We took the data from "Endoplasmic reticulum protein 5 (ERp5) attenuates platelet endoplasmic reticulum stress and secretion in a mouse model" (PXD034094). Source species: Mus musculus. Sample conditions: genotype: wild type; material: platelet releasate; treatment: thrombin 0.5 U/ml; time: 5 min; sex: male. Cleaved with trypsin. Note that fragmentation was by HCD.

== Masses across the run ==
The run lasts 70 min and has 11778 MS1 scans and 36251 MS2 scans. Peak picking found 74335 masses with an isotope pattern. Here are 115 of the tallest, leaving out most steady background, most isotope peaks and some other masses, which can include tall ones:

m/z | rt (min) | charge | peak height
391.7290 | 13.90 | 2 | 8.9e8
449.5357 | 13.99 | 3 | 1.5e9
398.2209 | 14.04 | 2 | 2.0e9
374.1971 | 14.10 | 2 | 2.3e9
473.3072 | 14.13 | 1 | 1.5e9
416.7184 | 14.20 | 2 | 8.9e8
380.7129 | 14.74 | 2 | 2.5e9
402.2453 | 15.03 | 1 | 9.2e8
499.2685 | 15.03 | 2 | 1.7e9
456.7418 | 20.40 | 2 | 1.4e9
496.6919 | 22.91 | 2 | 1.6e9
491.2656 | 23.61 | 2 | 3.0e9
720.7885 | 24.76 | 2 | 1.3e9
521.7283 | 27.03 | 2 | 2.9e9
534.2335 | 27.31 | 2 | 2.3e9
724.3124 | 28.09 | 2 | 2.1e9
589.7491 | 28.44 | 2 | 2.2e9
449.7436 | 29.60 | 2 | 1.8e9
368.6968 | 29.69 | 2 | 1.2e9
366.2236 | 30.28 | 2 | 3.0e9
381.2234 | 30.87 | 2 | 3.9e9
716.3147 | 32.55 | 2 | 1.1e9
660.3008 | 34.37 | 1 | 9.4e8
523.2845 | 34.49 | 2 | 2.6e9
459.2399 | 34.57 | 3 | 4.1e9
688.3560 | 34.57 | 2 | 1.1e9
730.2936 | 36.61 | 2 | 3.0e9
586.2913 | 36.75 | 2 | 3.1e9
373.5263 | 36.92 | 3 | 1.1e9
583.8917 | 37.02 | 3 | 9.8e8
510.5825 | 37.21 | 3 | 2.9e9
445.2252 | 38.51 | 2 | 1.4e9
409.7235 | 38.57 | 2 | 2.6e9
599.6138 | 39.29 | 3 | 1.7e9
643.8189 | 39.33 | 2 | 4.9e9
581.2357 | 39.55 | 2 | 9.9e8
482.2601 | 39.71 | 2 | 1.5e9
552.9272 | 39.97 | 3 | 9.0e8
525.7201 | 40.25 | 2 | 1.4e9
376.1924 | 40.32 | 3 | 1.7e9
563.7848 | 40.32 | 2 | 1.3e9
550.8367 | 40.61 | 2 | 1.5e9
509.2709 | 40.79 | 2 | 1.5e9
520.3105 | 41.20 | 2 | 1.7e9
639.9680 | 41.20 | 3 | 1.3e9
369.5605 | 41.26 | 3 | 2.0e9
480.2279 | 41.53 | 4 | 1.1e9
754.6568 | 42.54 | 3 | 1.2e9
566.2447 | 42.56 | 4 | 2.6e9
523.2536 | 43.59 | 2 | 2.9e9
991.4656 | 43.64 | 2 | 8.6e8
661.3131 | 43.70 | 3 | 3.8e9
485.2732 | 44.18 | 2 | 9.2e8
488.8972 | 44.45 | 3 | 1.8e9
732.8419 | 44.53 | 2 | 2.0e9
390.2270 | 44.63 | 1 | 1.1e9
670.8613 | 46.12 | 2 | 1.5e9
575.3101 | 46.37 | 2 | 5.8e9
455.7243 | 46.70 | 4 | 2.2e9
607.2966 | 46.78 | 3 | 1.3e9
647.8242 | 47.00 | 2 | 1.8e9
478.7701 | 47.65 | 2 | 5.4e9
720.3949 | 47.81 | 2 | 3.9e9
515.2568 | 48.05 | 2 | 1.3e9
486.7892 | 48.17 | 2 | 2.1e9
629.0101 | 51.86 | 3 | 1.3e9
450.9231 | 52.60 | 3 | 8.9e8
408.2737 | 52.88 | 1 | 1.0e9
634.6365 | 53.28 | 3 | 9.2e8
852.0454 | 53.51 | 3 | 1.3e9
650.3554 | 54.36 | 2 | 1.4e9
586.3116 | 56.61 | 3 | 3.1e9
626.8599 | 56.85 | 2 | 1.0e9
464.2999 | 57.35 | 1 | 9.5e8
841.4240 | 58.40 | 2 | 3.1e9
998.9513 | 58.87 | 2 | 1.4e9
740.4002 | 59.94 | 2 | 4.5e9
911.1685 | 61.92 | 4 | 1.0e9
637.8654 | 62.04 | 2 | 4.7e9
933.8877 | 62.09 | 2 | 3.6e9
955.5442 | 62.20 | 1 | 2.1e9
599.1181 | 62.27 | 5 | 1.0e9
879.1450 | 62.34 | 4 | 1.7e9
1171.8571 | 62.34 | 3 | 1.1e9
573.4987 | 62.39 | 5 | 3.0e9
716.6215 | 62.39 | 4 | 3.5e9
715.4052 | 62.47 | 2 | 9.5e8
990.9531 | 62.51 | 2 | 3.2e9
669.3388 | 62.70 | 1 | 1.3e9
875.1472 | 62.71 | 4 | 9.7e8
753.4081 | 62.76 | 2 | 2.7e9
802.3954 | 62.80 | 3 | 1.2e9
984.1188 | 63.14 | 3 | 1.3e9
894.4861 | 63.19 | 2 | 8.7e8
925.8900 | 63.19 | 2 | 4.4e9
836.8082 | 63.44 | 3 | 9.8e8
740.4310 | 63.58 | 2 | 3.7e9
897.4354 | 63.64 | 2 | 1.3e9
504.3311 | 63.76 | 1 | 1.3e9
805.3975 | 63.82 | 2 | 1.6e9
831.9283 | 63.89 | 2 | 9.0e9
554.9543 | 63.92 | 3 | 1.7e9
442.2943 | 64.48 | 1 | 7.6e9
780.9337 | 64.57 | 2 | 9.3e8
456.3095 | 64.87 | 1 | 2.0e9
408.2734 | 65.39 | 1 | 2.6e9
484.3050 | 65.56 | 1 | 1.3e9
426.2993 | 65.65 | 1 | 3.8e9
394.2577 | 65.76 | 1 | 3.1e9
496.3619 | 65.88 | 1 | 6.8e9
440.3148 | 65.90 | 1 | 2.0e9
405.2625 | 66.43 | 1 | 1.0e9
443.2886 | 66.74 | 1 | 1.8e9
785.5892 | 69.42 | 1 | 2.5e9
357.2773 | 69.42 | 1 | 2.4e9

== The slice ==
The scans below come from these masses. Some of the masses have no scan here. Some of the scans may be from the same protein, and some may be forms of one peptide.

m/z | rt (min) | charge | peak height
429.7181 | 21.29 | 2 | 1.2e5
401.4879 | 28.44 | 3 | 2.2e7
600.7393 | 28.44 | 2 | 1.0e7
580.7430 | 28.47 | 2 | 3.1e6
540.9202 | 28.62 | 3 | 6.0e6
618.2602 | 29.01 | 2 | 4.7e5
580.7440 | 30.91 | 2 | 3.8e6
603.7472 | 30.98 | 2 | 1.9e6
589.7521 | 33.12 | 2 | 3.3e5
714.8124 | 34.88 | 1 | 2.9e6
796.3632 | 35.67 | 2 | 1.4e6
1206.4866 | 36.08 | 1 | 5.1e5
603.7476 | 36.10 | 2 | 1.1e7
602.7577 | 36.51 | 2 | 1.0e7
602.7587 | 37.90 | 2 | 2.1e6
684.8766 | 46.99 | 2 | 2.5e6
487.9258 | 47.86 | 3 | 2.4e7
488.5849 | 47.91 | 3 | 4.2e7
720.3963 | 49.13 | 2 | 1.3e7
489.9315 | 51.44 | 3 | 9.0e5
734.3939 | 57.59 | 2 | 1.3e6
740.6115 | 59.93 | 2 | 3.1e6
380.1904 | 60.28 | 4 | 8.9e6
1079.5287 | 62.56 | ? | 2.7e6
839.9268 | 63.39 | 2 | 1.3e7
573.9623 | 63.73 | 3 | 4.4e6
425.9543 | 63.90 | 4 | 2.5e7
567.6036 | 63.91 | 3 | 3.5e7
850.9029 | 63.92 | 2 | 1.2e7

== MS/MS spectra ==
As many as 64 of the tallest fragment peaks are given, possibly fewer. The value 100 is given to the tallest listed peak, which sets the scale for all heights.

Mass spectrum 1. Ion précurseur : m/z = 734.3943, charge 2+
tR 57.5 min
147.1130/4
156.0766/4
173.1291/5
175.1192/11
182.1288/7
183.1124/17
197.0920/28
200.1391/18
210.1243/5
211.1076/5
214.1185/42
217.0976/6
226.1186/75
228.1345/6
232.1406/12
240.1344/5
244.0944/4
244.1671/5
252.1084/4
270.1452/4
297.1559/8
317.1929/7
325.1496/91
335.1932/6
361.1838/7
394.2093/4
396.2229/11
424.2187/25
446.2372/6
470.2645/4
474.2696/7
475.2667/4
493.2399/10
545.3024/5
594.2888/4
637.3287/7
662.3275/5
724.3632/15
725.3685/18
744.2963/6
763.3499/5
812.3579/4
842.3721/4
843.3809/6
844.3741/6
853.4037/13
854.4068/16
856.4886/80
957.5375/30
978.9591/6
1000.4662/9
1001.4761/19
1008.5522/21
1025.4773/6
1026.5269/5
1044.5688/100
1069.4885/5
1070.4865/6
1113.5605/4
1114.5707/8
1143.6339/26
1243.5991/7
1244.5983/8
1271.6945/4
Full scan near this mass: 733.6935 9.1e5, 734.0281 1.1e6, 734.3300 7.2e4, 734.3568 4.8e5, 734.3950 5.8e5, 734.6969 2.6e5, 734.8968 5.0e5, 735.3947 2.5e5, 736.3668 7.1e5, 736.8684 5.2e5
Peak identities:
  175.1192 y1 +R
  317.1929 y3 +AA
  446.2372 y4 +E
  545.3024 y5 +V
  856.4886 y8 +PTL
  957.5375 y9 +T
  1044.5688 y10 +S
  1143.6339 y11 +V
  1271.6945 y12 +Q
  197.0920 b2 +[+27.9949]-AP
  325.1496 b3 +Q
  424.2187 b4 +V
  470.2645 y9-H2O²⁺
  493.2399 b5-H2O
  594.2888 b6-H2O
  297.1559 a3
  396.2229 a4
  200.1391 QV-CO internal
  226.1186 PQ internal
  228.1345 QV internal
Match: [+27.9949]-APQVSTPTLVEAAR (0.85); other (0.15)

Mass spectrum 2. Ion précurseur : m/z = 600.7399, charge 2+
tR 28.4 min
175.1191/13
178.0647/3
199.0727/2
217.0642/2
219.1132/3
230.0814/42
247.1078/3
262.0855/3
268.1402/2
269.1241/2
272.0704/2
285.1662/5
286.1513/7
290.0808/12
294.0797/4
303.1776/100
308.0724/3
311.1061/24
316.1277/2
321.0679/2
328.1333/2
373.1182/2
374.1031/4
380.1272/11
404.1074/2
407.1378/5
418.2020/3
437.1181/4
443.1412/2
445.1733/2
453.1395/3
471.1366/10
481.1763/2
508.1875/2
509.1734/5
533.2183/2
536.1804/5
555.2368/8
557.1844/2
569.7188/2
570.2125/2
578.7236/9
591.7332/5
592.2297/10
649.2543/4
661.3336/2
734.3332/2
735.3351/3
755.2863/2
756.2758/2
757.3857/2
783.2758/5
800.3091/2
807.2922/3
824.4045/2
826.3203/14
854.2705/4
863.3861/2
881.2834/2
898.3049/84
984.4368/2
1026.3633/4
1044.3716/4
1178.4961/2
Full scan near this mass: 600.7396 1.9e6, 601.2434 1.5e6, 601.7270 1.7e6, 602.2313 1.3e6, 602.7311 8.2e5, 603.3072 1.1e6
Peak identities: nothing assigned
Match: unidentified

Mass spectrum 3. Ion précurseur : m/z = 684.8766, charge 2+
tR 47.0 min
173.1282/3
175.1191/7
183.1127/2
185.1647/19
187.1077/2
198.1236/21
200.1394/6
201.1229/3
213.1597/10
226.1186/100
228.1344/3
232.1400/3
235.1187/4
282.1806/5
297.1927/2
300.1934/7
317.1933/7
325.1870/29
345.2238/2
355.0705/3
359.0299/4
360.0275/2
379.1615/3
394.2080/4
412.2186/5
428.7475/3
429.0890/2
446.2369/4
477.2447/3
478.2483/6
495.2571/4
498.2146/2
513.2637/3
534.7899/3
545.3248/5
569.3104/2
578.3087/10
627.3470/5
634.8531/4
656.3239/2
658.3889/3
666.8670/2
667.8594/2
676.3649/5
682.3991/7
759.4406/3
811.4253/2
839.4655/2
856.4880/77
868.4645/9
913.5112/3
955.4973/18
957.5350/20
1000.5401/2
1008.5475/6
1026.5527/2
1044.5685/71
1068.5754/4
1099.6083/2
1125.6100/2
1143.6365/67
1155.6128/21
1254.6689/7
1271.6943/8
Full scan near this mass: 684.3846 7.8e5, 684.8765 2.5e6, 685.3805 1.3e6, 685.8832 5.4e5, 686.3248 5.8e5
Compared with scan 1, this peptide measures about 99.04 Da lighter. The peaks in common include that scan's y1, y3, y4, y8, y9, y10, y11 and y12. Shifted by that mass: that scan's b3 to 226.1186 (b2 here), b4 to 325.1870 (b3 here).
Peak identities:
  175.1191 y1 +R
  317.1933 y3 +AA
  446.2369 y4 +E
  658.3889 y6 +LV
  759.4406 y7 +T
  856.4880 y8 +P
  428.7475 y8²⁺
  957.5350 y9 +T
  1044.5685 y10 +S
  1143.6365 y11 +V
  1271.6943 y12 +Q
  226.1186 b2 +PQ
  325.1870 b3 +V
  412.2186 b4 +S
  513.2637 b5 +T
  839.4655 y8-NH3
  1026.5527 y10-H2O
  1254.6689 y12-NH3
  627.3470 y12-H2O²⁺
  394.2080 b4-H2O
  495.2571 b5-H2O
  198.1236 a2
  297.1927 a3
  676.3649 precursor-NH3²⁺
  185.1647 LV-CO internal
  187.1077 VS internal
  200.1394 QV-CO internal
  213.1597 LV internal
  228.1344 QV internal
Match: PQVSTPTLVEAAR (0.99)

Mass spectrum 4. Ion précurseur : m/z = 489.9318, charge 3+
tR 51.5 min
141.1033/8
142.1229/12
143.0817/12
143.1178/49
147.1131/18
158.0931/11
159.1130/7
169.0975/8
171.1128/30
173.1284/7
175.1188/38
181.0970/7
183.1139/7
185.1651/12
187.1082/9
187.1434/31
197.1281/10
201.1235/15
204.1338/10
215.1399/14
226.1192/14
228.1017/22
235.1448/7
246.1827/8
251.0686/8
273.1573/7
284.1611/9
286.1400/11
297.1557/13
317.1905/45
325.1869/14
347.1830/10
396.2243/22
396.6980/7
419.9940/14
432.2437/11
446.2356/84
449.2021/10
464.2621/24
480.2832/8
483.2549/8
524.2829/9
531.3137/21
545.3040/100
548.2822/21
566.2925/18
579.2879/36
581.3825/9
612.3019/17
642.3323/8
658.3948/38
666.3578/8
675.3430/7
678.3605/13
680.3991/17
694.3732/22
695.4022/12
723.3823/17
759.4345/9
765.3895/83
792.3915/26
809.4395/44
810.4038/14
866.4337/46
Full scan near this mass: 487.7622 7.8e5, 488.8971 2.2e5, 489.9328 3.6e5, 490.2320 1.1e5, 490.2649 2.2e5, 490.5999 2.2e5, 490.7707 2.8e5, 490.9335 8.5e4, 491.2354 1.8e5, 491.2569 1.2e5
The same neutral mass as scan 1, at another charge, but 6 min earlier. A modification may sit on another residue here, which would move the fragments between the two sites. Recurring here: that scan's y1, y3, y4 and y5.
Peak identities:
  175.1188 y1 +R
  317.1905 y3 +AA
  446.2356 y4 +E
  545.3040 y5 +V
  273.1573 y5²⁺
  658.3948 y6 +L
  759.4345 y7 +T
  169.0975 b2 +AP
  297.1557 b3 +Q
  396.2243 b4 +V
  483.2549 b5 +S
  612.3019 b6 +T[+27.9949]
  810.4038 b8 +PT
  158.0931 y1-NH3
  792.3915 b8-H2O
  141.1033 a2
  325.1869 PQV internal
Match: APQVST[+27.9949]PTLVEAAR (0.60); APQVSTPT[+27.9949]LVEAAR (0.15); APQVS[+27.9949]TPTLVEAAR (0.10); other (0.15)

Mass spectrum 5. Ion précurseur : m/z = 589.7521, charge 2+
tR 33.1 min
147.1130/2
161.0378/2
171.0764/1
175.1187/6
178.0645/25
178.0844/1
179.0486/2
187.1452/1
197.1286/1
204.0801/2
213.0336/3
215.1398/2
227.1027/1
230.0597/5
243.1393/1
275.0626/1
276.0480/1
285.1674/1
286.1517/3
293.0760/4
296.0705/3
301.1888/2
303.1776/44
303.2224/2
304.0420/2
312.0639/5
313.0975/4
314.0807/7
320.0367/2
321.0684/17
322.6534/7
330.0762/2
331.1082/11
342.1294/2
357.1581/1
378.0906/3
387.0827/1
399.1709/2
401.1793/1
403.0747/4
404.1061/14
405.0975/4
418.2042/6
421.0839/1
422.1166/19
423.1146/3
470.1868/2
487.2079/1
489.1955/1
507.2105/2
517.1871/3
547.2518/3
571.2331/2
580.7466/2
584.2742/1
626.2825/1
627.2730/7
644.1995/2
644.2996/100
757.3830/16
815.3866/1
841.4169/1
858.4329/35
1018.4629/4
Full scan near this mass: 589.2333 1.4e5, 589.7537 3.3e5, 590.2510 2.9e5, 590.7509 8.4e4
Peak identities:
  175.1187 y1 +R
  303.1776 y2 +Q
  418.2042 y3 +D
  547.2518 y4 +E
  644.2996 y5 +P
  322.6534 y5²⁺
  757.3830 y6 +L
  858.4329 y7 +T
  1018.4629 y8 +C[+57.0215]
  321.0684 b2 +C[+57.0215]C[+57.0215]
  422.1166 b3 +T
  285.1674 y2-H2O
  286.1517 y2-NH3
  401.1793 y3-NH3
  627.2730 y5-NH3
  404.1061 b3-H2O
  517.1871 b4-H2O
  293.0760 a2
  580.7466 precursor-H2O²⁺
  187.1452 TL-CO internal
  197.1286 TL-H2O internal
  215.1398 TL internal
  227.1027 PE internal
  342.1294 PED internal
  470.1868 PEDQ internal
Match: C[+57.0215]C[+57.0215]TLPEDQR (0.99)

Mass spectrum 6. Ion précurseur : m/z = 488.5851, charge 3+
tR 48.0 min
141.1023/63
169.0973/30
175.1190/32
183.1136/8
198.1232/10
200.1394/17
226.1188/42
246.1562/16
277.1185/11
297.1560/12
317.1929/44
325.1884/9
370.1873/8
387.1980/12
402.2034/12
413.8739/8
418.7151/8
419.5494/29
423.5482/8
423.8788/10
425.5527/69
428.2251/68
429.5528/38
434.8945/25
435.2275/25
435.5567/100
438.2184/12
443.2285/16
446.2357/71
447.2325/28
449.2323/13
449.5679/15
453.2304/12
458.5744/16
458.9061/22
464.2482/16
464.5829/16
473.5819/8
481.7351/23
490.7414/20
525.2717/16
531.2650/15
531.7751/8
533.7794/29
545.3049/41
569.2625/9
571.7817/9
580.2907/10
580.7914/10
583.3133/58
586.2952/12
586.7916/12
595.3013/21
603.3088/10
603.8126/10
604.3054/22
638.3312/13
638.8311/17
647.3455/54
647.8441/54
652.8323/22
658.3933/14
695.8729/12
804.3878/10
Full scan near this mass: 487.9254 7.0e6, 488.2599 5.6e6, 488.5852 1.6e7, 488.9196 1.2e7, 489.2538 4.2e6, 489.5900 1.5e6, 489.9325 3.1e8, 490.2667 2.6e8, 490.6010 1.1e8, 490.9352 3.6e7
Peak identities: nothing assigned
Match: no reliable match

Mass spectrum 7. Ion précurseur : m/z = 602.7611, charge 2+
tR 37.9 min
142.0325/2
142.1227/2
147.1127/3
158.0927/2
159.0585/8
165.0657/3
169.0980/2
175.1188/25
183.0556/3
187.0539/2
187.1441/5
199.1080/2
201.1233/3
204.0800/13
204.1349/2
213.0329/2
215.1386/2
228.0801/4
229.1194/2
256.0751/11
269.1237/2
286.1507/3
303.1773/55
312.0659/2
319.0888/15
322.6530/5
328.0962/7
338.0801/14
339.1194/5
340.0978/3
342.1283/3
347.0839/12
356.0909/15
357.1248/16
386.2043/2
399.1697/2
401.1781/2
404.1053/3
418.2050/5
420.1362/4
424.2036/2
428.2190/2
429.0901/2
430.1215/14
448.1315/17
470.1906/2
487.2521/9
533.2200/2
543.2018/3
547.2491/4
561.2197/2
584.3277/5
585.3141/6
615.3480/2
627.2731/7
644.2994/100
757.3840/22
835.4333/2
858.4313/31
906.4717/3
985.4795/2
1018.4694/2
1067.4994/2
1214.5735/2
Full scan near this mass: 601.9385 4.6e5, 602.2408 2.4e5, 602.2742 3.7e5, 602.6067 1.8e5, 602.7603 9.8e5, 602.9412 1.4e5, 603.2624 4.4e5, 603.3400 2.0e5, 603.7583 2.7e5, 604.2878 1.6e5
Against scan 5, the neutral mass is about 26.02 Da heavier. The peaks in common include scan 5's y2, y3, y4, y5, y5²⁺, y6, y7 and y8. Shifted by that mass: scan 5's b2 to 347.0839, b3 to 448.1315.
Peak identities:
  175.1188 y1 +R
  303.1773 y2 +Q
  418.2050 y3 +D
  547.2491 y4 +E
  644.2994 y5 +P
  322.6530 y5²⁺
  757.3840 y6 +L
  858.4313 y7 +T
  1018.4694 y8 +C[+57.0215]
  187.0539 b1 +[+26.0157]-C[+57.0215]
  347.0839 b2 +C[+57.0215]
  448.1315 b3 +T
  561.2197 b4 +L
  158.0927 y1-NH3
  286.1507 y2-NH3
  401.1781 y3-NH3
  627.2731 y5-NH3
  430.1215 b3-H2O
  543.2018 b4-H2O
  159.0585 a1
  319.0888 a2
  420.1362 a3
  533.2200 a4
  187.1441 TL-CO internal
  215.1386 TL internal
  342.1283 PED internal
  470.1906 PEDQ internal
Match: [+26.0157]-C[+57.0215]C[+57.0215]TLPEDQR (0.90)

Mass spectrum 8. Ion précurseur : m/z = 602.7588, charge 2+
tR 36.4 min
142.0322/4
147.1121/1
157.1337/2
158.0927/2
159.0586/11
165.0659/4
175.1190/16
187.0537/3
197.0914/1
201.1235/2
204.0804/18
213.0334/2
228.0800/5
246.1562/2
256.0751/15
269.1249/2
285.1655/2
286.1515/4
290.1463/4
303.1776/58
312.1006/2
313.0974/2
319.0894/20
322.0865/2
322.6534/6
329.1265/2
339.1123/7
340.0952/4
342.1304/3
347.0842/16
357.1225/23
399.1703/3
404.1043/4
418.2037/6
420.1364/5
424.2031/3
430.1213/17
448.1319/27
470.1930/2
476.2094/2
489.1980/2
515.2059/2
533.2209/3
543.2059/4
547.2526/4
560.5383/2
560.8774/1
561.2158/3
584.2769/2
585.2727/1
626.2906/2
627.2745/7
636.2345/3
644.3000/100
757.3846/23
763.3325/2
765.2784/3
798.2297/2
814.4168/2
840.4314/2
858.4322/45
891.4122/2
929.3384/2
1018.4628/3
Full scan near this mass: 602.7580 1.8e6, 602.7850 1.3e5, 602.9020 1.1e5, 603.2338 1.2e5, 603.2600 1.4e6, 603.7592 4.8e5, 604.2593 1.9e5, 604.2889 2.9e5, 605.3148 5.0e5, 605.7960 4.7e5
Same precursor as scan 7. The peaks in common include that scan's y2, y3, y4, y5, y5²⁺, y6, y7 and y8.
Peak identities:
  175.1190 y1 +R
  303.1776 y2 +Q
  418.2037 y3 +D
  547.2526 y4 +E
  644.3000 y5 +P
  322.6534 y5²⁺
  757.3846 y6 +L
  858.4322 y7 +T
  1018.4628 y8 +C[+57.0215]
  187.0537 b1 +[+26.0157]-C[+57.0215]
  347.0842 b2 +C[+57.0215]
  448.1319 b3 +T
  561.2158 b4 +L
  158.0927 y1-NH3
  285.1655 y2-H2O
  286.1515 y2-NH3
  626.2906 y5-H2O
  627.2745 y5-NH3
  430.1213 b3-H2O
  543.2059 b4-H2O
  159.0586 a1
  319.0894 a2
  420.1364 a3
  533.2209 a4
  342.1304 PED internal
Match: [+26.0157]-C[+57.0215]C[+57.0215]TLPEDQR (0.90)

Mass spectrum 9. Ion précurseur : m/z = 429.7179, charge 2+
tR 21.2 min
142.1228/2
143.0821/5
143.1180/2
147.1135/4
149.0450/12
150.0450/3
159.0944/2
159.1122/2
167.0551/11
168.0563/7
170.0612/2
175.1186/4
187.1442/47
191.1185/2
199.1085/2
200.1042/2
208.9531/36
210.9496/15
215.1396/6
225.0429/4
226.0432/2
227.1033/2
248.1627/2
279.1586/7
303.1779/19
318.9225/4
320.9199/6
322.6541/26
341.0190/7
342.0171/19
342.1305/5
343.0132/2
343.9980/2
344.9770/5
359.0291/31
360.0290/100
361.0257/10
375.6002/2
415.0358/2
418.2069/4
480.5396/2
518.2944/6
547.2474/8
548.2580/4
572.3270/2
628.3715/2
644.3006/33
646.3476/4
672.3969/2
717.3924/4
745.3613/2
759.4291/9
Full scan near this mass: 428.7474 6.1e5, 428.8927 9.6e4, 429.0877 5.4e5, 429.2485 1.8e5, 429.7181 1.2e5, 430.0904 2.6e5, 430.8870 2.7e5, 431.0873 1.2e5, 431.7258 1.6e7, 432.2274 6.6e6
Against scan 5, the neutral mass is about 320.07 Da lighter. Recurring here: that scan's y1, y2, y3, y4, y5 and y5²⁺.
Peak identities:
  175.1186 y1 +R
  303.1779 y2 +Q
  418.2069 y3 +D
  547.2474 y4 +E
  644.3006 y5 +P
  322.6541 y5²⁺
  215.1396 b2 +TL
  187.1442 a2
  342.1305 PED internal
Match: TLPEDQR (0.98)

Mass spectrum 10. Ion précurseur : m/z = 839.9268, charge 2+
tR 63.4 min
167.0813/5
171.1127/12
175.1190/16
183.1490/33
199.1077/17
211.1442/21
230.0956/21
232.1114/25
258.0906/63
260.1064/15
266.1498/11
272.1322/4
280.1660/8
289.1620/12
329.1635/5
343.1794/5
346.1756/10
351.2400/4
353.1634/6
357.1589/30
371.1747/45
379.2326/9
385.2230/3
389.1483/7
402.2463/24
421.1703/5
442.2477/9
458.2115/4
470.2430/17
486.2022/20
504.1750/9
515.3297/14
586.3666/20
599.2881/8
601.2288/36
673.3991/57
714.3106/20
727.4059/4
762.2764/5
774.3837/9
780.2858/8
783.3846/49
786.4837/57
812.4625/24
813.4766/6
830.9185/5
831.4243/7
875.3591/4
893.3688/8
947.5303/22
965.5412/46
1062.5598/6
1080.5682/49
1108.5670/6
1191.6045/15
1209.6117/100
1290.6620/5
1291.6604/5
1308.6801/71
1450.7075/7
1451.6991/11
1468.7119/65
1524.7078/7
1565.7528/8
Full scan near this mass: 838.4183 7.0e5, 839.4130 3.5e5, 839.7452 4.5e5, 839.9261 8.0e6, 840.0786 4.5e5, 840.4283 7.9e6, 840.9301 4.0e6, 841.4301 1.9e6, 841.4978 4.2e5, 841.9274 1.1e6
Peak identities: nothing assigned
Match: unidentified

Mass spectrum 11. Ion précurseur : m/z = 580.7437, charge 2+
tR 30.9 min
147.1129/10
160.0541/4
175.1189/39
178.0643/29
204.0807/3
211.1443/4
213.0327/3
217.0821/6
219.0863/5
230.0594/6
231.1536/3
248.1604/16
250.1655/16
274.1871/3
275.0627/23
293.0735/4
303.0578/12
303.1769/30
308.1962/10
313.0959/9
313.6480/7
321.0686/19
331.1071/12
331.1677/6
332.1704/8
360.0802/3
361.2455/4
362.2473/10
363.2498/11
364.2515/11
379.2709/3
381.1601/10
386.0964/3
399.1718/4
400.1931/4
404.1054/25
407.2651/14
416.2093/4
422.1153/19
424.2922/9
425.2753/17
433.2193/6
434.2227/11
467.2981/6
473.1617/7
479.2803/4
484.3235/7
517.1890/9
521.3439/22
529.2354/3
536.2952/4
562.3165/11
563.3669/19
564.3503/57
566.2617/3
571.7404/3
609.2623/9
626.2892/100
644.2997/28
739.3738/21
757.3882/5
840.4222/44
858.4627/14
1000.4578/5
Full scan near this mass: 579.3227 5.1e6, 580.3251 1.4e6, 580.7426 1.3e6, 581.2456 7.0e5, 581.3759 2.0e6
Relative to scan 5, this peptide measures about 18.02 Da lighter. Shared peaks include scan 5's b2, b3, y1 and y2. Moved by the same mass, divided by the ion's charge: that scan's y3 to 400.1931, y4 to 529.2354, y5 to 626.2892, y5²⁺ to 313.6480, y6 to 739.3738.
Peak identities:
  175.1189 y1 +R
  303.1769 y2 +Q
  400.1931 y3 +D[-18.0106]
  529.2354 y4 +E
  626.2892 y5 +P
  313.6480 y5²⁺
  739.3738 y6 +L
  840.4222 y7 +T
  1000.4578 y8 +C[+57.0215]
  321.0686 b2 +C[+57.0215]C[+57.0215]
  422.1153 b3 +T
  609.2623 y5-NH3
  303.0578 b2-H2O
  404.1054 b3-H2O
  517.1890 b4-H2O
  293.0735 a2
  571.7404 precursor-H2O²⁺
  211.1443 LP internal
Match: C[+57.0215]C[+57.0215]TLPED[-18.0106]QR (0.85); other (0.15)

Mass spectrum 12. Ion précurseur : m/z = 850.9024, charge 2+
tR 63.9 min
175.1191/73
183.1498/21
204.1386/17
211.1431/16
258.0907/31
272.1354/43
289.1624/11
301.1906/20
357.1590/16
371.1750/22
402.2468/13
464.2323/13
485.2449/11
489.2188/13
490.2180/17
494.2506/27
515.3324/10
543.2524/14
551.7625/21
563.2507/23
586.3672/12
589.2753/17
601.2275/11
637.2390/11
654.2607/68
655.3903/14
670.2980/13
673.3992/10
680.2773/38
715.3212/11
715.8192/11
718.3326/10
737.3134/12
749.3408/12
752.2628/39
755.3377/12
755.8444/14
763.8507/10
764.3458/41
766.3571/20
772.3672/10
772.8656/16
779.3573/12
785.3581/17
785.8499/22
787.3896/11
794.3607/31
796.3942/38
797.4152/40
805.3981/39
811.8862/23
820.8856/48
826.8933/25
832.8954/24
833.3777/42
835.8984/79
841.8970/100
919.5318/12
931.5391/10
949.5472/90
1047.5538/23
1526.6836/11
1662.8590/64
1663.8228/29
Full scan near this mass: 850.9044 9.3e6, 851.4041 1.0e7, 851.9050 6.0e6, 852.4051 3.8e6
Peak identities:
  175.1191 y1 +R
  289.1624 y2 +N
  402.2468 y3 +L
  515.3324 y4 +I
  586.3672 y5 +A
  673.3992 y6 +S
  949.5472 y8 +YL
  794.3607 y13²⁺
  211.1431 b2 +LP
  371.1750 b3 +C[+57.0215]
  637.2390 b5 +VE[+37.9469]
  752.2628 b6 +D
  1526.6836 b13
  272.1354 y2-NH3
  655.3903 y6-H2O
  931.5391 y8-H2O
  1047.5538 y9-NH3
  785.3581 y13-H2O²⁺
  785.8499 y13-NH3²⁺
  183.1498 a2
  841.8970 precursor-H2O²⁺
  357.1590 PC[+57.0215]V internal
Match: LPC[+57.0215]VEDYLSAILNR, carrying a calcium ion in place of two protons (+37.947 Da) at an undetermined site (0.90)

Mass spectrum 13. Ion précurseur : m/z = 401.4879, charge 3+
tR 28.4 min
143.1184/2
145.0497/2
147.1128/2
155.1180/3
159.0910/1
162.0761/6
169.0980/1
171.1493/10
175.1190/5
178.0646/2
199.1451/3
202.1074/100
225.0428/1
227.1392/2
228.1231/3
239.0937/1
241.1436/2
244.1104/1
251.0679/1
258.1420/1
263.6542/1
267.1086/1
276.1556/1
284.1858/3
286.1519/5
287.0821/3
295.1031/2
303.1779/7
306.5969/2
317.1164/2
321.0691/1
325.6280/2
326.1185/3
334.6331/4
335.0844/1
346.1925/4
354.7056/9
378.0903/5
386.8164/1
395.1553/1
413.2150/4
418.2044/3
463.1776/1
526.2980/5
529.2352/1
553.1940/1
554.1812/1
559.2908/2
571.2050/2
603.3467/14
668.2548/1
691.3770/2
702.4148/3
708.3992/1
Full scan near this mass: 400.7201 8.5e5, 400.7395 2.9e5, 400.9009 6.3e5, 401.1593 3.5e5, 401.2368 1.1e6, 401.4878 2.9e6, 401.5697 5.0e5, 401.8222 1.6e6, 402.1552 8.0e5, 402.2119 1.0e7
Peak identities:
  175.1190 y1 +R
  303.1779 y2 +Q
  418.2044 y3 +D
  571.2050 y4 +E[+23.9581]
  668.2548 y5 +P
  334.6331 y5²⁺
  321.0691 b2 +C[+57.0215]C[+57.0215]
  286.1519 y2-NH3
  553.1940 y4-H2O
  554.1812 y4-NH3
  325.6280 y5-H2O²⁺
  326.1185 y5-NH3²⁺
Match: C[+57.0215]C[+57.0215]TLPEDQR with an aluminium ion in place of three protons (+23.958 Da) (unlocalised) (0.40); other (0.60)

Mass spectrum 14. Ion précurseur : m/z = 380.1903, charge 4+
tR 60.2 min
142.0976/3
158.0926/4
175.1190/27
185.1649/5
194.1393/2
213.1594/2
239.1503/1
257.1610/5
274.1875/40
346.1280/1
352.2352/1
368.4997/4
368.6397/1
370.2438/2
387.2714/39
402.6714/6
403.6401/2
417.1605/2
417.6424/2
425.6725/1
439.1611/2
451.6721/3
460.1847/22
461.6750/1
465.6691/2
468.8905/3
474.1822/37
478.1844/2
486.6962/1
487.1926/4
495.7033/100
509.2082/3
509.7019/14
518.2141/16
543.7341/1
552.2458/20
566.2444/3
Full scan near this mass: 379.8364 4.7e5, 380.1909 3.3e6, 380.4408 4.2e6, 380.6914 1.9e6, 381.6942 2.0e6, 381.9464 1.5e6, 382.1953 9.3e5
Peak identities:
  175.1190 y1 +R
  274.1875 y2 +V
  387.2714 y3 +L
  194.1393 y3²⁺
  158.0926 y1-NH3
  257.1610 y2-NH3
  370.2438 y3-NH3
Match: LGEYGFQNAILVR plus a calcium ion in place of two protons (+37.947 Da), site not determined (0.20); LGEYGFQNALIVR plus a calcium ion in place of two protons (+37.947 Da), site not determined (0.20); other (0.60)

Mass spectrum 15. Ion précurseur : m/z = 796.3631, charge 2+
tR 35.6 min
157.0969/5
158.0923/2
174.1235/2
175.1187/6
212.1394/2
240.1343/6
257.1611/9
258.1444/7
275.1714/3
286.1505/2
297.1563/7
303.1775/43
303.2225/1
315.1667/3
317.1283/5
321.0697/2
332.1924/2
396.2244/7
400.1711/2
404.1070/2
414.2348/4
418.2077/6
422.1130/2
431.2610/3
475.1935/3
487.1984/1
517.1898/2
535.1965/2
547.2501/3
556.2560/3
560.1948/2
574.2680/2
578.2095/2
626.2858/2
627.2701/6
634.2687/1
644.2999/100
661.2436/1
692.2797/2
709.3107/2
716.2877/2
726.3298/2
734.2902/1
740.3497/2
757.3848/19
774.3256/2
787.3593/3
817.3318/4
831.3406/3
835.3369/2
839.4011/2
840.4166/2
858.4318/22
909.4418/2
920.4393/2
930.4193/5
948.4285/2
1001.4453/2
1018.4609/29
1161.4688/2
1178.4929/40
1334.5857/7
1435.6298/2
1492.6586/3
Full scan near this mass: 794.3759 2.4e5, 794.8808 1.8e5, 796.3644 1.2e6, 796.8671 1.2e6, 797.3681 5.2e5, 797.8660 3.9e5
Against scan 5, this peptide measures about 413.22 Da heavier. Shared peaks include that scan's y1, y2, y3, y4, y5, y6, y7 and y8. Shifted by that mass: that scan's b2 to 734.2902 (b6 here), b3 to 835.3369 (b7 here).
Peak identities:
  175.1187 y1 +R
  303.1775 y2 +Q
  418.2077 y3 +D
  547.2501 y4 +E
  644.2999 y5 +P
  757.3848 y6 +L
  858.4318 y7 +T
  1018.4609 y8 +C[+57.0215]
  1178.4929 y9 +C[+57.0215]
  1334.5857 y10 +K[+27.9949]
  1435.6298 y11 +T
  1492.6586 y12 +G
  157.0969 b2 +VG
  258.1444 b3 +T
  414.2348 b4 +K[+27.9949]
  574.2680 b5 +C[+57.0215]
  734.2902 b6 +C[+57.0215]
  835.3369 b7 +T
  948.4285 b8 +L
  709.3107 b12²⁺
  158.0923 y1-NH3
  286.1505 y2-NH3
  626.2858 y5-H2O
  627.2701 y5-NH3
  740.3497 y6-NH3
  840.4166 y7-H2O
  1001.4453 y8-NH3
  1161.4688 y9-NH3
  240.1343 b3-H2O
  396.2244 b4-H2O
  556.2560 b5-H2O
  716.2877 b6-H2O
  817.3318 b7-H2O
  930.4193 b8-H2O
  920.4393 a8
  787.3593 precursor-H2O²⁺
  297.1563 GTK[+27.9949]-H2O internal
  315.1667 GTK[+27.9949] internal
  317.1283 K[+27.9949]C[+57.0215] internal
  321.0697 C[+57.0215]C[+57.0215] internal
  404.1070 C[+57.0215]C[+57.0215]T-H2O internal
  422.1130 C[+57.0215]C[+57.0215]T internal
  475.1935 GTK[+27.9949]C[+57.0215] internal
  535.1965 C[+57.0215]C[+57.0215]TL internal
  578.2095 TK[+27.9949]C[+57.0215]C[+57.0215] internal
Match: VGTK[+27.9949]C[+57.0215]C[+57.0215]TLPEDQR (0.90)

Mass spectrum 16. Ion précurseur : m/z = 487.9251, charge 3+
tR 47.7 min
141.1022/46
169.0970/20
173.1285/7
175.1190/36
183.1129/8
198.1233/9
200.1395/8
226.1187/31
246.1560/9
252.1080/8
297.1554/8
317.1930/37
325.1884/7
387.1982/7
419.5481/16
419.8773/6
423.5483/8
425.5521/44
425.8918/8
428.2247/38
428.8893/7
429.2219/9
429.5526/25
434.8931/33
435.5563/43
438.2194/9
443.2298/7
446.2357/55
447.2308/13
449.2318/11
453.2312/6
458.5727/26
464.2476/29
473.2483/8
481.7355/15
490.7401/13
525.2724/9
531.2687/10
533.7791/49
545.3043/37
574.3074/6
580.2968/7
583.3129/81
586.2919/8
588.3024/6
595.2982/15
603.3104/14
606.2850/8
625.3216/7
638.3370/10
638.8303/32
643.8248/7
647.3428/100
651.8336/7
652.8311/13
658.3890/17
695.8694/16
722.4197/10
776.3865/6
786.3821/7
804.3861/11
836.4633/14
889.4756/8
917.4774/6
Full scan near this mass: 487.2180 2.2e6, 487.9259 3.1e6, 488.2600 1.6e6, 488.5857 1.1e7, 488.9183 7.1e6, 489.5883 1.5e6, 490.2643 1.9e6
Peak identities: nothing assigned
Match: no reliable match

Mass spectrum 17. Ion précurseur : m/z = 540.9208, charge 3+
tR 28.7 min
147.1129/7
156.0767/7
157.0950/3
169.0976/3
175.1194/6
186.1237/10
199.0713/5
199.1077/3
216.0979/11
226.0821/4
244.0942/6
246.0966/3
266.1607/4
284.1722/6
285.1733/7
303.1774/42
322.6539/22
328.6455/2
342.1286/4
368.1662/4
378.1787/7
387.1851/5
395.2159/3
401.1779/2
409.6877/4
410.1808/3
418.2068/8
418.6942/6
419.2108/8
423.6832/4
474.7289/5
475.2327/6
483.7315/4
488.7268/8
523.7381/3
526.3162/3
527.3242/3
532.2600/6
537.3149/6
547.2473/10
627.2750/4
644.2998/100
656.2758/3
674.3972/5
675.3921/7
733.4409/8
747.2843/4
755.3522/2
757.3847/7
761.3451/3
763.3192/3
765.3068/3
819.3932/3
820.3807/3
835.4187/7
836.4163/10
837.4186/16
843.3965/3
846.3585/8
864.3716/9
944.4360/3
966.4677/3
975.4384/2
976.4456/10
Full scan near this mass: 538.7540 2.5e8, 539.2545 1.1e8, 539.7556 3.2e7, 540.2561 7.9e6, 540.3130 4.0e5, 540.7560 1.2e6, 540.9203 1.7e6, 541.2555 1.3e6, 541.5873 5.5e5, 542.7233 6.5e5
Against scan 15, this peptide measures about 29.03 Da heavier. Recurring here: that scan's b2, y1, y2, y3, y4, y5 and y6. Shifted by that mass: that scan's b6 to 763.3192, b7 to 864.3716.
Peak identities:
  175.1194 y1 +R
  303.1774 y2 +Q
  418.2068 y3 +D
  547.2473 y4 +E
  644.2998 y5 +P
  322.6539 y5²⁺
  757.3847 y6 +L
  761.3451 y12²⁺
  157.0950 b2 +VG
  763.3192 b6
  864.3716 b7 +T
  401.1779 y3-NH3
  627.2750 y5-NH3
  846.3585 b7-H2O
  423.6832 b7-H2O²⁺
  216.0979 DQ-CO internal
  244.0942 DQ internal
  342.1286 PED internal
Match: VGTK[+57.0215]C[+57.0215]C[+57.0215]TLPEDQR (0.55); [+57.0215]-VGTKC[+57.0215]C[+57.0215]TLPEDQR (0.20); other (0.25)

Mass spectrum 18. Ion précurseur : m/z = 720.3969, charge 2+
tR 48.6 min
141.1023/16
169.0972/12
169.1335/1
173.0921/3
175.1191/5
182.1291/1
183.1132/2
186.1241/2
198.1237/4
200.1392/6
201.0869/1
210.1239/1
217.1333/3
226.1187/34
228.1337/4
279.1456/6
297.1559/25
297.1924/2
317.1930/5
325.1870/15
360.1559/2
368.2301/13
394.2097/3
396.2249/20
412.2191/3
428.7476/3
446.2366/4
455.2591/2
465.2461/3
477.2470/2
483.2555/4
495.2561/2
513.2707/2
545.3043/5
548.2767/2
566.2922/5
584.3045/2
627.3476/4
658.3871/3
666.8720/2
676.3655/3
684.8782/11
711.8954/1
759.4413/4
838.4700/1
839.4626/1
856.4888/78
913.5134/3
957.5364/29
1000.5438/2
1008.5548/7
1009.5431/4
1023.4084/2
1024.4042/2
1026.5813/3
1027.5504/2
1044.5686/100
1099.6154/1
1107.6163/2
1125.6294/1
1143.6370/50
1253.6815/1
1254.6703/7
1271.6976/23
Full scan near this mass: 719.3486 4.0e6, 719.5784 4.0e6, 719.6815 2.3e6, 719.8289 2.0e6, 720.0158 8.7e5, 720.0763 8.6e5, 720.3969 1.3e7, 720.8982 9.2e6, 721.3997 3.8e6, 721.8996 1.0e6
Compared with scan 1, the neutral mass is about 27.99 Da lighter. Recurring here: that scan's y3, y4, y5, y8, y9, y10, y11 and y12. Shifted by that mass: that scan's b2 to 169.0972, b3 to 297.1559, b4 to 396.2249.
Peak identities:
  175.1191 y1 +R
  317.1930 y3 +AA
  446.2366 y4 +E
  545.3043 y5 +V
  658.3871 y6 +L
  759.4413 y7 +T
  856.4888 y8 +P
  428.7476 y8²⁺
  957.5364 y9 +T
  1044.5686 y10 +S
  1143.6370 y11 +V
  1271.6976 y12 +Q
  684.8782 y13²⁺ +P
  169.0972 b2 +AP
  297.1559 b3 +Q
  396.2249 b4 +V
  483.2555 b5 +S
  584.3045 b6 +T
  839.4626 y8-NH3
  1027.5504 y10-NH3
  1125.6294 y11-H2O
  1253.6815 y12-H2O
  1254.6703 y12-NH3
  627.3476 y12-H2O²⁺
  676.3655 y13-NH3²⁺
  279.1456 b3-H2O
  465.2461 b5-H2O
  566.2922 b6-H2O
  141.1023 a2
  368.2301 a4
  455.2591 a5
  173.0921 EA-CO internal
  198.1237 PQ-CO internal
  200.1392 QV-CO internal
  201.0869 EA internal
  226.1187 PQ internal
  228.1337 QV internal
  325.1870 PQV internal
  412.2191 PQVS internal
  513.2707 PQVST internal
Match: APQVSTPTLVEAAR (0.99)

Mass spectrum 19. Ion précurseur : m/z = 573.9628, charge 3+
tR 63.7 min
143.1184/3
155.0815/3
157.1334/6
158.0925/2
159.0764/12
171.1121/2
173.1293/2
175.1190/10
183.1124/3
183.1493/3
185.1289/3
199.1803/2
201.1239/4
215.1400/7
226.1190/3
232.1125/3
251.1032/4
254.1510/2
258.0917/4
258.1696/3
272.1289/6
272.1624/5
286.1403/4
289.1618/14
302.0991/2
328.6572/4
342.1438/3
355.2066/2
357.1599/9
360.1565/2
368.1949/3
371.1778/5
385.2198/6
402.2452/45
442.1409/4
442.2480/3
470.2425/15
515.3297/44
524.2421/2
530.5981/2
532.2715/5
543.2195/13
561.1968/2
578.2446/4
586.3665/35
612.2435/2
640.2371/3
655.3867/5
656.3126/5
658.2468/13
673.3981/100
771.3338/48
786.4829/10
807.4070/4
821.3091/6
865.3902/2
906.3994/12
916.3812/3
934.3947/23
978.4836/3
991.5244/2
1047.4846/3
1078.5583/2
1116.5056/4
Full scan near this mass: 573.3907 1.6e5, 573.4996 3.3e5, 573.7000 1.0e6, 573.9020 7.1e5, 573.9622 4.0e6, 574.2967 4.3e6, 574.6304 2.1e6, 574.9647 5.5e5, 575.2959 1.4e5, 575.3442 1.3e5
Relative to scan 12, this peptide measures about 19.08 Da heavier. Shared peaks include that scan's b3, y1, y2, y3, y4, y5 and y6. Shifted by that mass: that scan's b5 to 656.3126, b6 to 771.3338.
Peak identities:
  175.1190 y1 +R
  289.1618 y2 +N
  402.2452 y3 +L
  515.3297 y4 +I
  258.1696 y4²⁺
  586.3665 y5 +A
  673.3981 y6 +S
  786.4829 y7 +L
  371.1778 b3 +LPC[+57.0215]
  470.2425 b4 +V
  656.3126 b5 +E[+57.0215]
  771.3338 b6 +D
  934.3947 b7 +Y
  1047.4846 b8 +L
  158.0925 y1-NH3
  385.2198 y3-NH3
  655.3867 y6-H2O
  916.3812 b7-H2O
  1116.5056 b9-H2O
  183.1493 a2
  442.2480 a4
  906.3994 a7
  157.1334 AI-CO internal
  159.0764 SA internal
  173.1293 LS-CO internal
  183.1124 LS-H2O internal
  185.1289 AI internal
  201.1239 LS internal
  254.1510 LSA-H2O internal
  258.0917 PC[+57.0215] internal
  272.1624 LSA internal
  286.1403 VE[+57.0215] internal
  302.0991 E[+57.0215]D internal
  357.1599 PC[+57.0215]V internal
  543.2195 PC[+57.0215]VE[+57.0215] internal
  561.1968 C[+57.0215]VE[+57.0215]D internal
  578.2446 E[+57.0215]DYL internal
  658.2468 PC[+57.0215]VE[+57.0215]D internal
  821.3091 PC[+57.0215]VE[+57.0215]DY internal
Match: LPC[+57.0215]VE[+57.0215]DYLSAILNR (0.60); [+57.0215]-LPC[+57.0215]VEDYLSAILNR (0.25); other (0.15)

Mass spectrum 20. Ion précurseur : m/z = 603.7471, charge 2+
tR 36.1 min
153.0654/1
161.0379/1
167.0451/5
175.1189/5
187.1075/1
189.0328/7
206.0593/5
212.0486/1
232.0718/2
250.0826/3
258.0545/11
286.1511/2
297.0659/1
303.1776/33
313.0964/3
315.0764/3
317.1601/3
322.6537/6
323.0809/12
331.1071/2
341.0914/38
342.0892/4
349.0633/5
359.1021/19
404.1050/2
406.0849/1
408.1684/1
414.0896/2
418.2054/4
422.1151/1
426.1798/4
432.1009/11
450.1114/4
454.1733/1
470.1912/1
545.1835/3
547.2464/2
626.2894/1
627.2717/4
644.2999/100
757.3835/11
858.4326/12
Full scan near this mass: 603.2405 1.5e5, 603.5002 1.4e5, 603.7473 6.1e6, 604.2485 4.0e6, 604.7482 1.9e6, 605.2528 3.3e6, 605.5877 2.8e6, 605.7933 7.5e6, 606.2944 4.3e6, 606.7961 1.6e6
Compared with scan 5, this peptide measures about 27.99 Da heavier. Shared peaks include scan 5's y1, y2, y3, y4, y5, y5²⁺, y6 and y7. Shifted by that mass: scan 5's b2 to 349.0633, b3 to 450.1114.
Peak identities:
  175.1189 y1 +R
  303.1776 y2 +Q
  418.2054 y3 +D
  547.2464 y4 +E
  644.2999 y5 +P
  322.6537 y5²⁺
  757.3835 y6 +L
  858.4326 y7 +T
  189.0328 b1 +[+27.9949]-C[+57.0215]
  349.0633 b2 +C[+57.0215]
  450.1114 b3 +T
  286.1511 y2-NH3
  626.2894 y5-H2O
  627.2717 y5-NH3
  432.1009 b3-H2O
  545.1835 b4-H2O
  161.0379 a1
  422.1151 a3
  470.1912 PEDQ internal
Match: [+27.9949]-C[+57.0215]C[+57.0215]TLPEDQR (0.90)

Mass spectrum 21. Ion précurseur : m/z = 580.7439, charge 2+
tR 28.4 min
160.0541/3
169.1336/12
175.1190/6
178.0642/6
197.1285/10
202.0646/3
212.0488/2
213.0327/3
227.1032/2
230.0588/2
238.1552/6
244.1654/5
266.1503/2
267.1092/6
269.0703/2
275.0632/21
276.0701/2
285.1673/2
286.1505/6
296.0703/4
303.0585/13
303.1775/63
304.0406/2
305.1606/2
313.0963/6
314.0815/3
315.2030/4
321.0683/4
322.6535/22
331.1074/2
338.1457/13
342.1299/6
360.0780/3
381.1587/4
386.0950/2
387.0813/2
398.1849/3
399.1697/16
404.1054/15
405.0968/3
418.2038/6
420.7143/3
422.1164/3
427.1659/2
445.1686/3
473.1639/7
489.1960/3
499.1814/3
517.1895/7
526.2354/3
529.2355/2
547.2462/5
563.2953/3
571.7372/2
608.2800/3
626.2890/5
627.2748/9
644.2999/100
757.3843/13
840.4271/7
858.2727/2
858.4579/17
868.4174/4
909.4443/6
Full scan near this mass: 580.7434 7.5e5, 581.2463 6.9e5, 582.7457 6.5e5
Same precursor as scan 11, but 2 min earlier. A modification may sit on another residue here, which would move the fragments between the two sites. Recurring here: that scan's b2, y1, y2 and y7.
Peak identities:
  175.1190 y1 +R
  303.1775 y2 +Q
  418.2038 y3 +D
  547.2462 y4 +E
  644.2999 y5 +P
  322.6535 y5²⁺
  757.3843 y6 +L
  840.4271 y7 +T[-18.0106]
  420.7143 y7²⁺
  321.0683 b2 +C[+57.0215]C[+57.0215]
  404.1054 b3 +T[-18.0106]
  517.1895 b4 +L
  285.1673 y2-H2O
  286.1505 y2-NH3
  529.2355 y4-H2O
  626.2890 y5-H2O
  627.2748 y5-NH3
  303.0585 b2-H2O
  386.0950 b3-H2O
  499.1814 b4-H2O
  489.1960 a4
  571.7372 precursor-H2O²⁺
  169.1336 T[-18.0106]L-CO internal
  197.1285 T[-18.0106]L internal
  227.1032 PE internal
  342.1299 PED internal
Match: C[+57.0215]C[+57.0215]T[-18.0106]LPEDQR (0.90)

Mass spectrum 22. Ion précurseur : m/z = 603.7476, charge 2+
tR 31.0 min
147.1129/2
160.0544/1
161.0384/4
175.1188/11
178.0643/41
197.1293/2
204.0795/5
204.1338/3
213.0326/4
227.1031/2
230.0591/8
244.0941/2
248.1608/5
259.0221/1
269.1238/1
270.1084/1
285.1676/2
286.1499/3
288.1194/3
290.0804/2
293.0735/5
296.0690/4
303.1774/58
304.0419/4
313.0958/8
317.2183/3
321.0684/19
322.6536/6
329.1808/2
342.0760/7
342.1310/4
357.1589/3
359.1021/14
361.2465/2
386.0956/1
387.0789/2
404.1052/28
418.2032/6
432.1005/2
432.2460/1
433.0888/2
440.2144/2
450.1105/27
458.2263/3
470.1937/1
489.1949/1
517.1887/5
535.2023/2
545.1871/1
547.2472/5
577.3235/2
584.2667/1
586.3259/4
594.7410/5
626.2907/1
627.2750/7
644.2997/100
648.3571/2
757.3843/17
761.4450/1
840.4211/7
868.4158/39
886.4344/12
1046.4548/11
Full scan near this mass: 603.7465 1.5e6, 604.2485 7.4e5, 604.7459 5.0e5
Same precursor as scan 20, but 5 min earlier. A modification may sit on another residue here, which would move the fragments between the two sites. Shared peaks include that scan's b3, y1, y2, y3, y4, y5, y5²⁺ and y6.
Peak identities:
  175.1188 y1 +R
  303.1774 y2 +Q
  418.2032 y3 +D
  547.2472 y4 +E
  644.2997 y5 +P
  322.6536 y5²⁺
  757.3843 y6 +L
  886.4344 y7 +T[+27.9949]
  1046.4548 y8 +C[+57.0215]
  321.0684 b2 +C[+57.0215]C[+57.0215]
  450.1105 b3 +T[+27.9949]
  285.1676 y2-H2O
  286.1499 y2-NH3
  626.2907 y5-H2O
  627.2750 y5-NH3
  868.4158 y7-H2O
  432.1005 b3-H2O
  545.1871 b4-H2O
  293.0735 a2
  594.7410 precursor-H2O²⁺
  227.1031 PE internal
  244.0941 DQ internal
  290.0804 C[+57.0215]T[+27.9949] internal
  342.1310 PED internal
Match: C[+57.0215]C[+57.0215]T[+27.9949]LPEDQR (0.90)

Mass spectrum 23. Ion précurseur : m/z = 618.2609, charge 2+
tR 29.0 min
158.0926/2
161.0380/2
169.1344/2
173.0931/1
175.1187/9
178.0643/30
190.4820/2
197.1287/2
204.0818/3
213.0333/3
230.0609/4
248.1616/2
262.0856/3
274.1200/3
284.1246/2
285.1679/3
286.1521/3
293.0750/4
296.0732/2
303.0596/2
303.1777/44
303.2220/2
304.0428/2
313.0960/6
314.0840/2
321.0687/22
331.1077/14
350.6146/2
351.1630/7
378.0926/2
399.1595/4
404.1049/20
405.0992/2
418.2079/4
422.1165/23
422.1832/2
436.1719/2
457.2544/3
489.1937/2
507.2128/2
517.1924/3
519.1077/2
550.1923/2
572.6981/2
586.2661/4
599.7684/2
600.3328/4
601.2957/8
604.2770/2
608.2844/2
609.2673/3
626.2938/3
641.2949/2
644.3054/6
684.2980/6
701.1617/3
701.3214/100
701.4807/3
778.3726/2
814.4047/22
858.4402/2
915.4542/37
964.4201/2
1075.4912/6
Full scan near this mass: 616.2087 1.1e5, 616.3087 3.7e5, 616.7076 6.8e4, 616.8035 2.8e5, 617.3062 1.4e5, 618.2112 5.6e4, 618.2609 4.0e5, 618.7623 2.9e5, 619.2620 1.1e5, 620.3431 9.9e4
Against scan 5, this peptide measures about 57.02 Da heavier. The peaks in common include scan 5's b2, b3, y1, y2 and y3. Moved by the same mass, divided by the ion's charge: that scan's y5 to 701.3214, y5²⁺ to 351.1630, y6 to 814.4047, y7 to 915.4542, y8 to 1075.4912.
Peak identities:
  175.1187 y1 +R
  303.1777 y2 +Q
  418.2079 y3 +D
  701.3214 y5 +PE[+57.0215]
  351.1630 y5²⁺
  814.4047 y6 +L
  915.4542 y7 +T
  1075.4912 y8 +C[+57.0215]
  321.0687 b2 +C[+57.0215]C[+57.0215]
  422.1165 b3 +T
  158.0926 y1-NH3
  285.1679 y2-H2O
  286.1521 y2-NH3
  684.2980 y5-NH3
  303.0596 b2-H2O
  404.1049 b3-H2O
  517.1924 b4-H2O
  293.0750 a2
  262.0856 C[+57.0215]T internal
  284.1246 PE[+57.0215] internal
Match: C[+57.0215]C[+57.0215]TLPE[+57.0215]DQR (0.70); other (0.30)

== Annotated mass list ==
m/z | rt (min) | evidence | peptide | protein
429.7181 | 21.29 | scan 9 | TLPEDQR | Alb
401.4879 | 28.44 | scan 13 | C[+57.0215]C[+57.0215]TLPEDQR, carrying an aluminium ion in place of three protons (+23.958 Da) at an undetermined site (only a guess) | Alb, if the peptide is right
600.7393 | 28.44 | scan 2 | unassigned | -
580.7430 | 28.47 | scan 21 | C[+57.0215]C[+57.0215]T[-18.0106]LPEDQR | Alb
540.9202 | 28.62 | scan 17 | VGTK[+57.0215]C[+57.0215]C[+57.0215]TLPEDQR (uncertain) | Alb, if the peptide is right
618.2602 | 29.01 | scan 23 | C[+57.0215]C[+57.0215]TLPE[+57.0215]DQR (uncertain) | Alb, if the peptide is right
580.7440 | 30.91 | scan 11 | C[+57.0215]C[+57.0215]TLPED[-18.0106]QR | Alb
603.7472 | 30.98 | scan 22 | C[+57.0215]C[+57.0215]T[+27.9949]LPEDQR | Alb
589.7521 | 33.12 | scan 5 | C[+57.0215]C[+57.0215]TLPEDQR | Alb
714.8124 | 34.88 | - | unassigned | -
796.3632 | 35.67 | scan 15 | VGTK[+27.9949]C[+57.0215]C[+57.0215]TLPEDQR | Alb
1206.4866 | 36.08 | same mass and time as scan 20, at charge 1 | [+27.9949]-C[+57.0215]C[+57.0215]TLPEDQR | Alb
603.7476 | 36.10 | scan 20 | [+27.9949]-C[+57.0215]C[+57.0215]TLPEDQR | Alb
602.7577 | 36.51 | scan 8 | [+26.0157]-C[+57.0215]C[+57.0215]TLPEDQR | Alb
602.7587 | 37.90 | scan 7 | [+26.0157]-C[+57.0215]C[+57.0215]TLPEDQR | Alb
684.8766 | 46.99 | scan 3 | PQVSTPTLVEAAR | Alb
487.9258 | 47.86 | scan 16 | unassigned | -
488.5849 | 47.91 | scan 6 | unassigned | -
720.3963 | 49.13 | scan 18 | APQVSTPTLVEAAR | Alb
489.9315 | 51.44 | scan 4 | APQVST[+27.9949]PTLVEAAR (site uncertain) | Alb
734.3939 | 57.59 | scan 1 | [+27.9949]-APQVSTPTLVEAAR | Alb
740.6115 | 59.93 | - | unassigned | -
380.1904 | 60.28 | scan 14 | LGEYGFQNAILVR with a calcium ion in place of two protons (+37.947 Da); the site is not settled (only a guess) | Alb, if the peptide is right
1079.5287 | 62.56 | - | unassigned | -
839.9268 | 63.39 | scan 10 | unassigned | -
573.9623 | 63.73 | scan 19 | LPC[+57.0215]VE[+57.0215]DYLSAILNR (site uncertain) | Alb
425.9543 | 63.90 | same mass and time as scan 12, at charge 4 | LPC[+57.0215]VEDYLSAILNR + a calcium ion in place of two protons (+37.947 Da) (site open) | Alb
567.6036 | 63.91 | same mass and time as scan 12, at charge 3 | LPC[+57.0215]VEDYLSAILNR, carrying a calcium ion in place of two protons (+37.947 Da) at an undetermined site | Alb
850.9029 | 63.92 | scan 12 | LPC[+57.0215]VEDYLSAILNR with a calcium ion in place of two protons (+37.947 Da) (unlocalised) | Alb

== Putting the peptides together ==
- Scans 1, 3, 4, 5, 7, 8, 9, 11, 12, 15, 18, 19, 20, 21 and 22: 6 peptides of Albumin (Alb, P07724). These scans cover residues 439-452 and 457-483 of its 608 residues. Scans 13, 14, 17 and 23 may belong here too.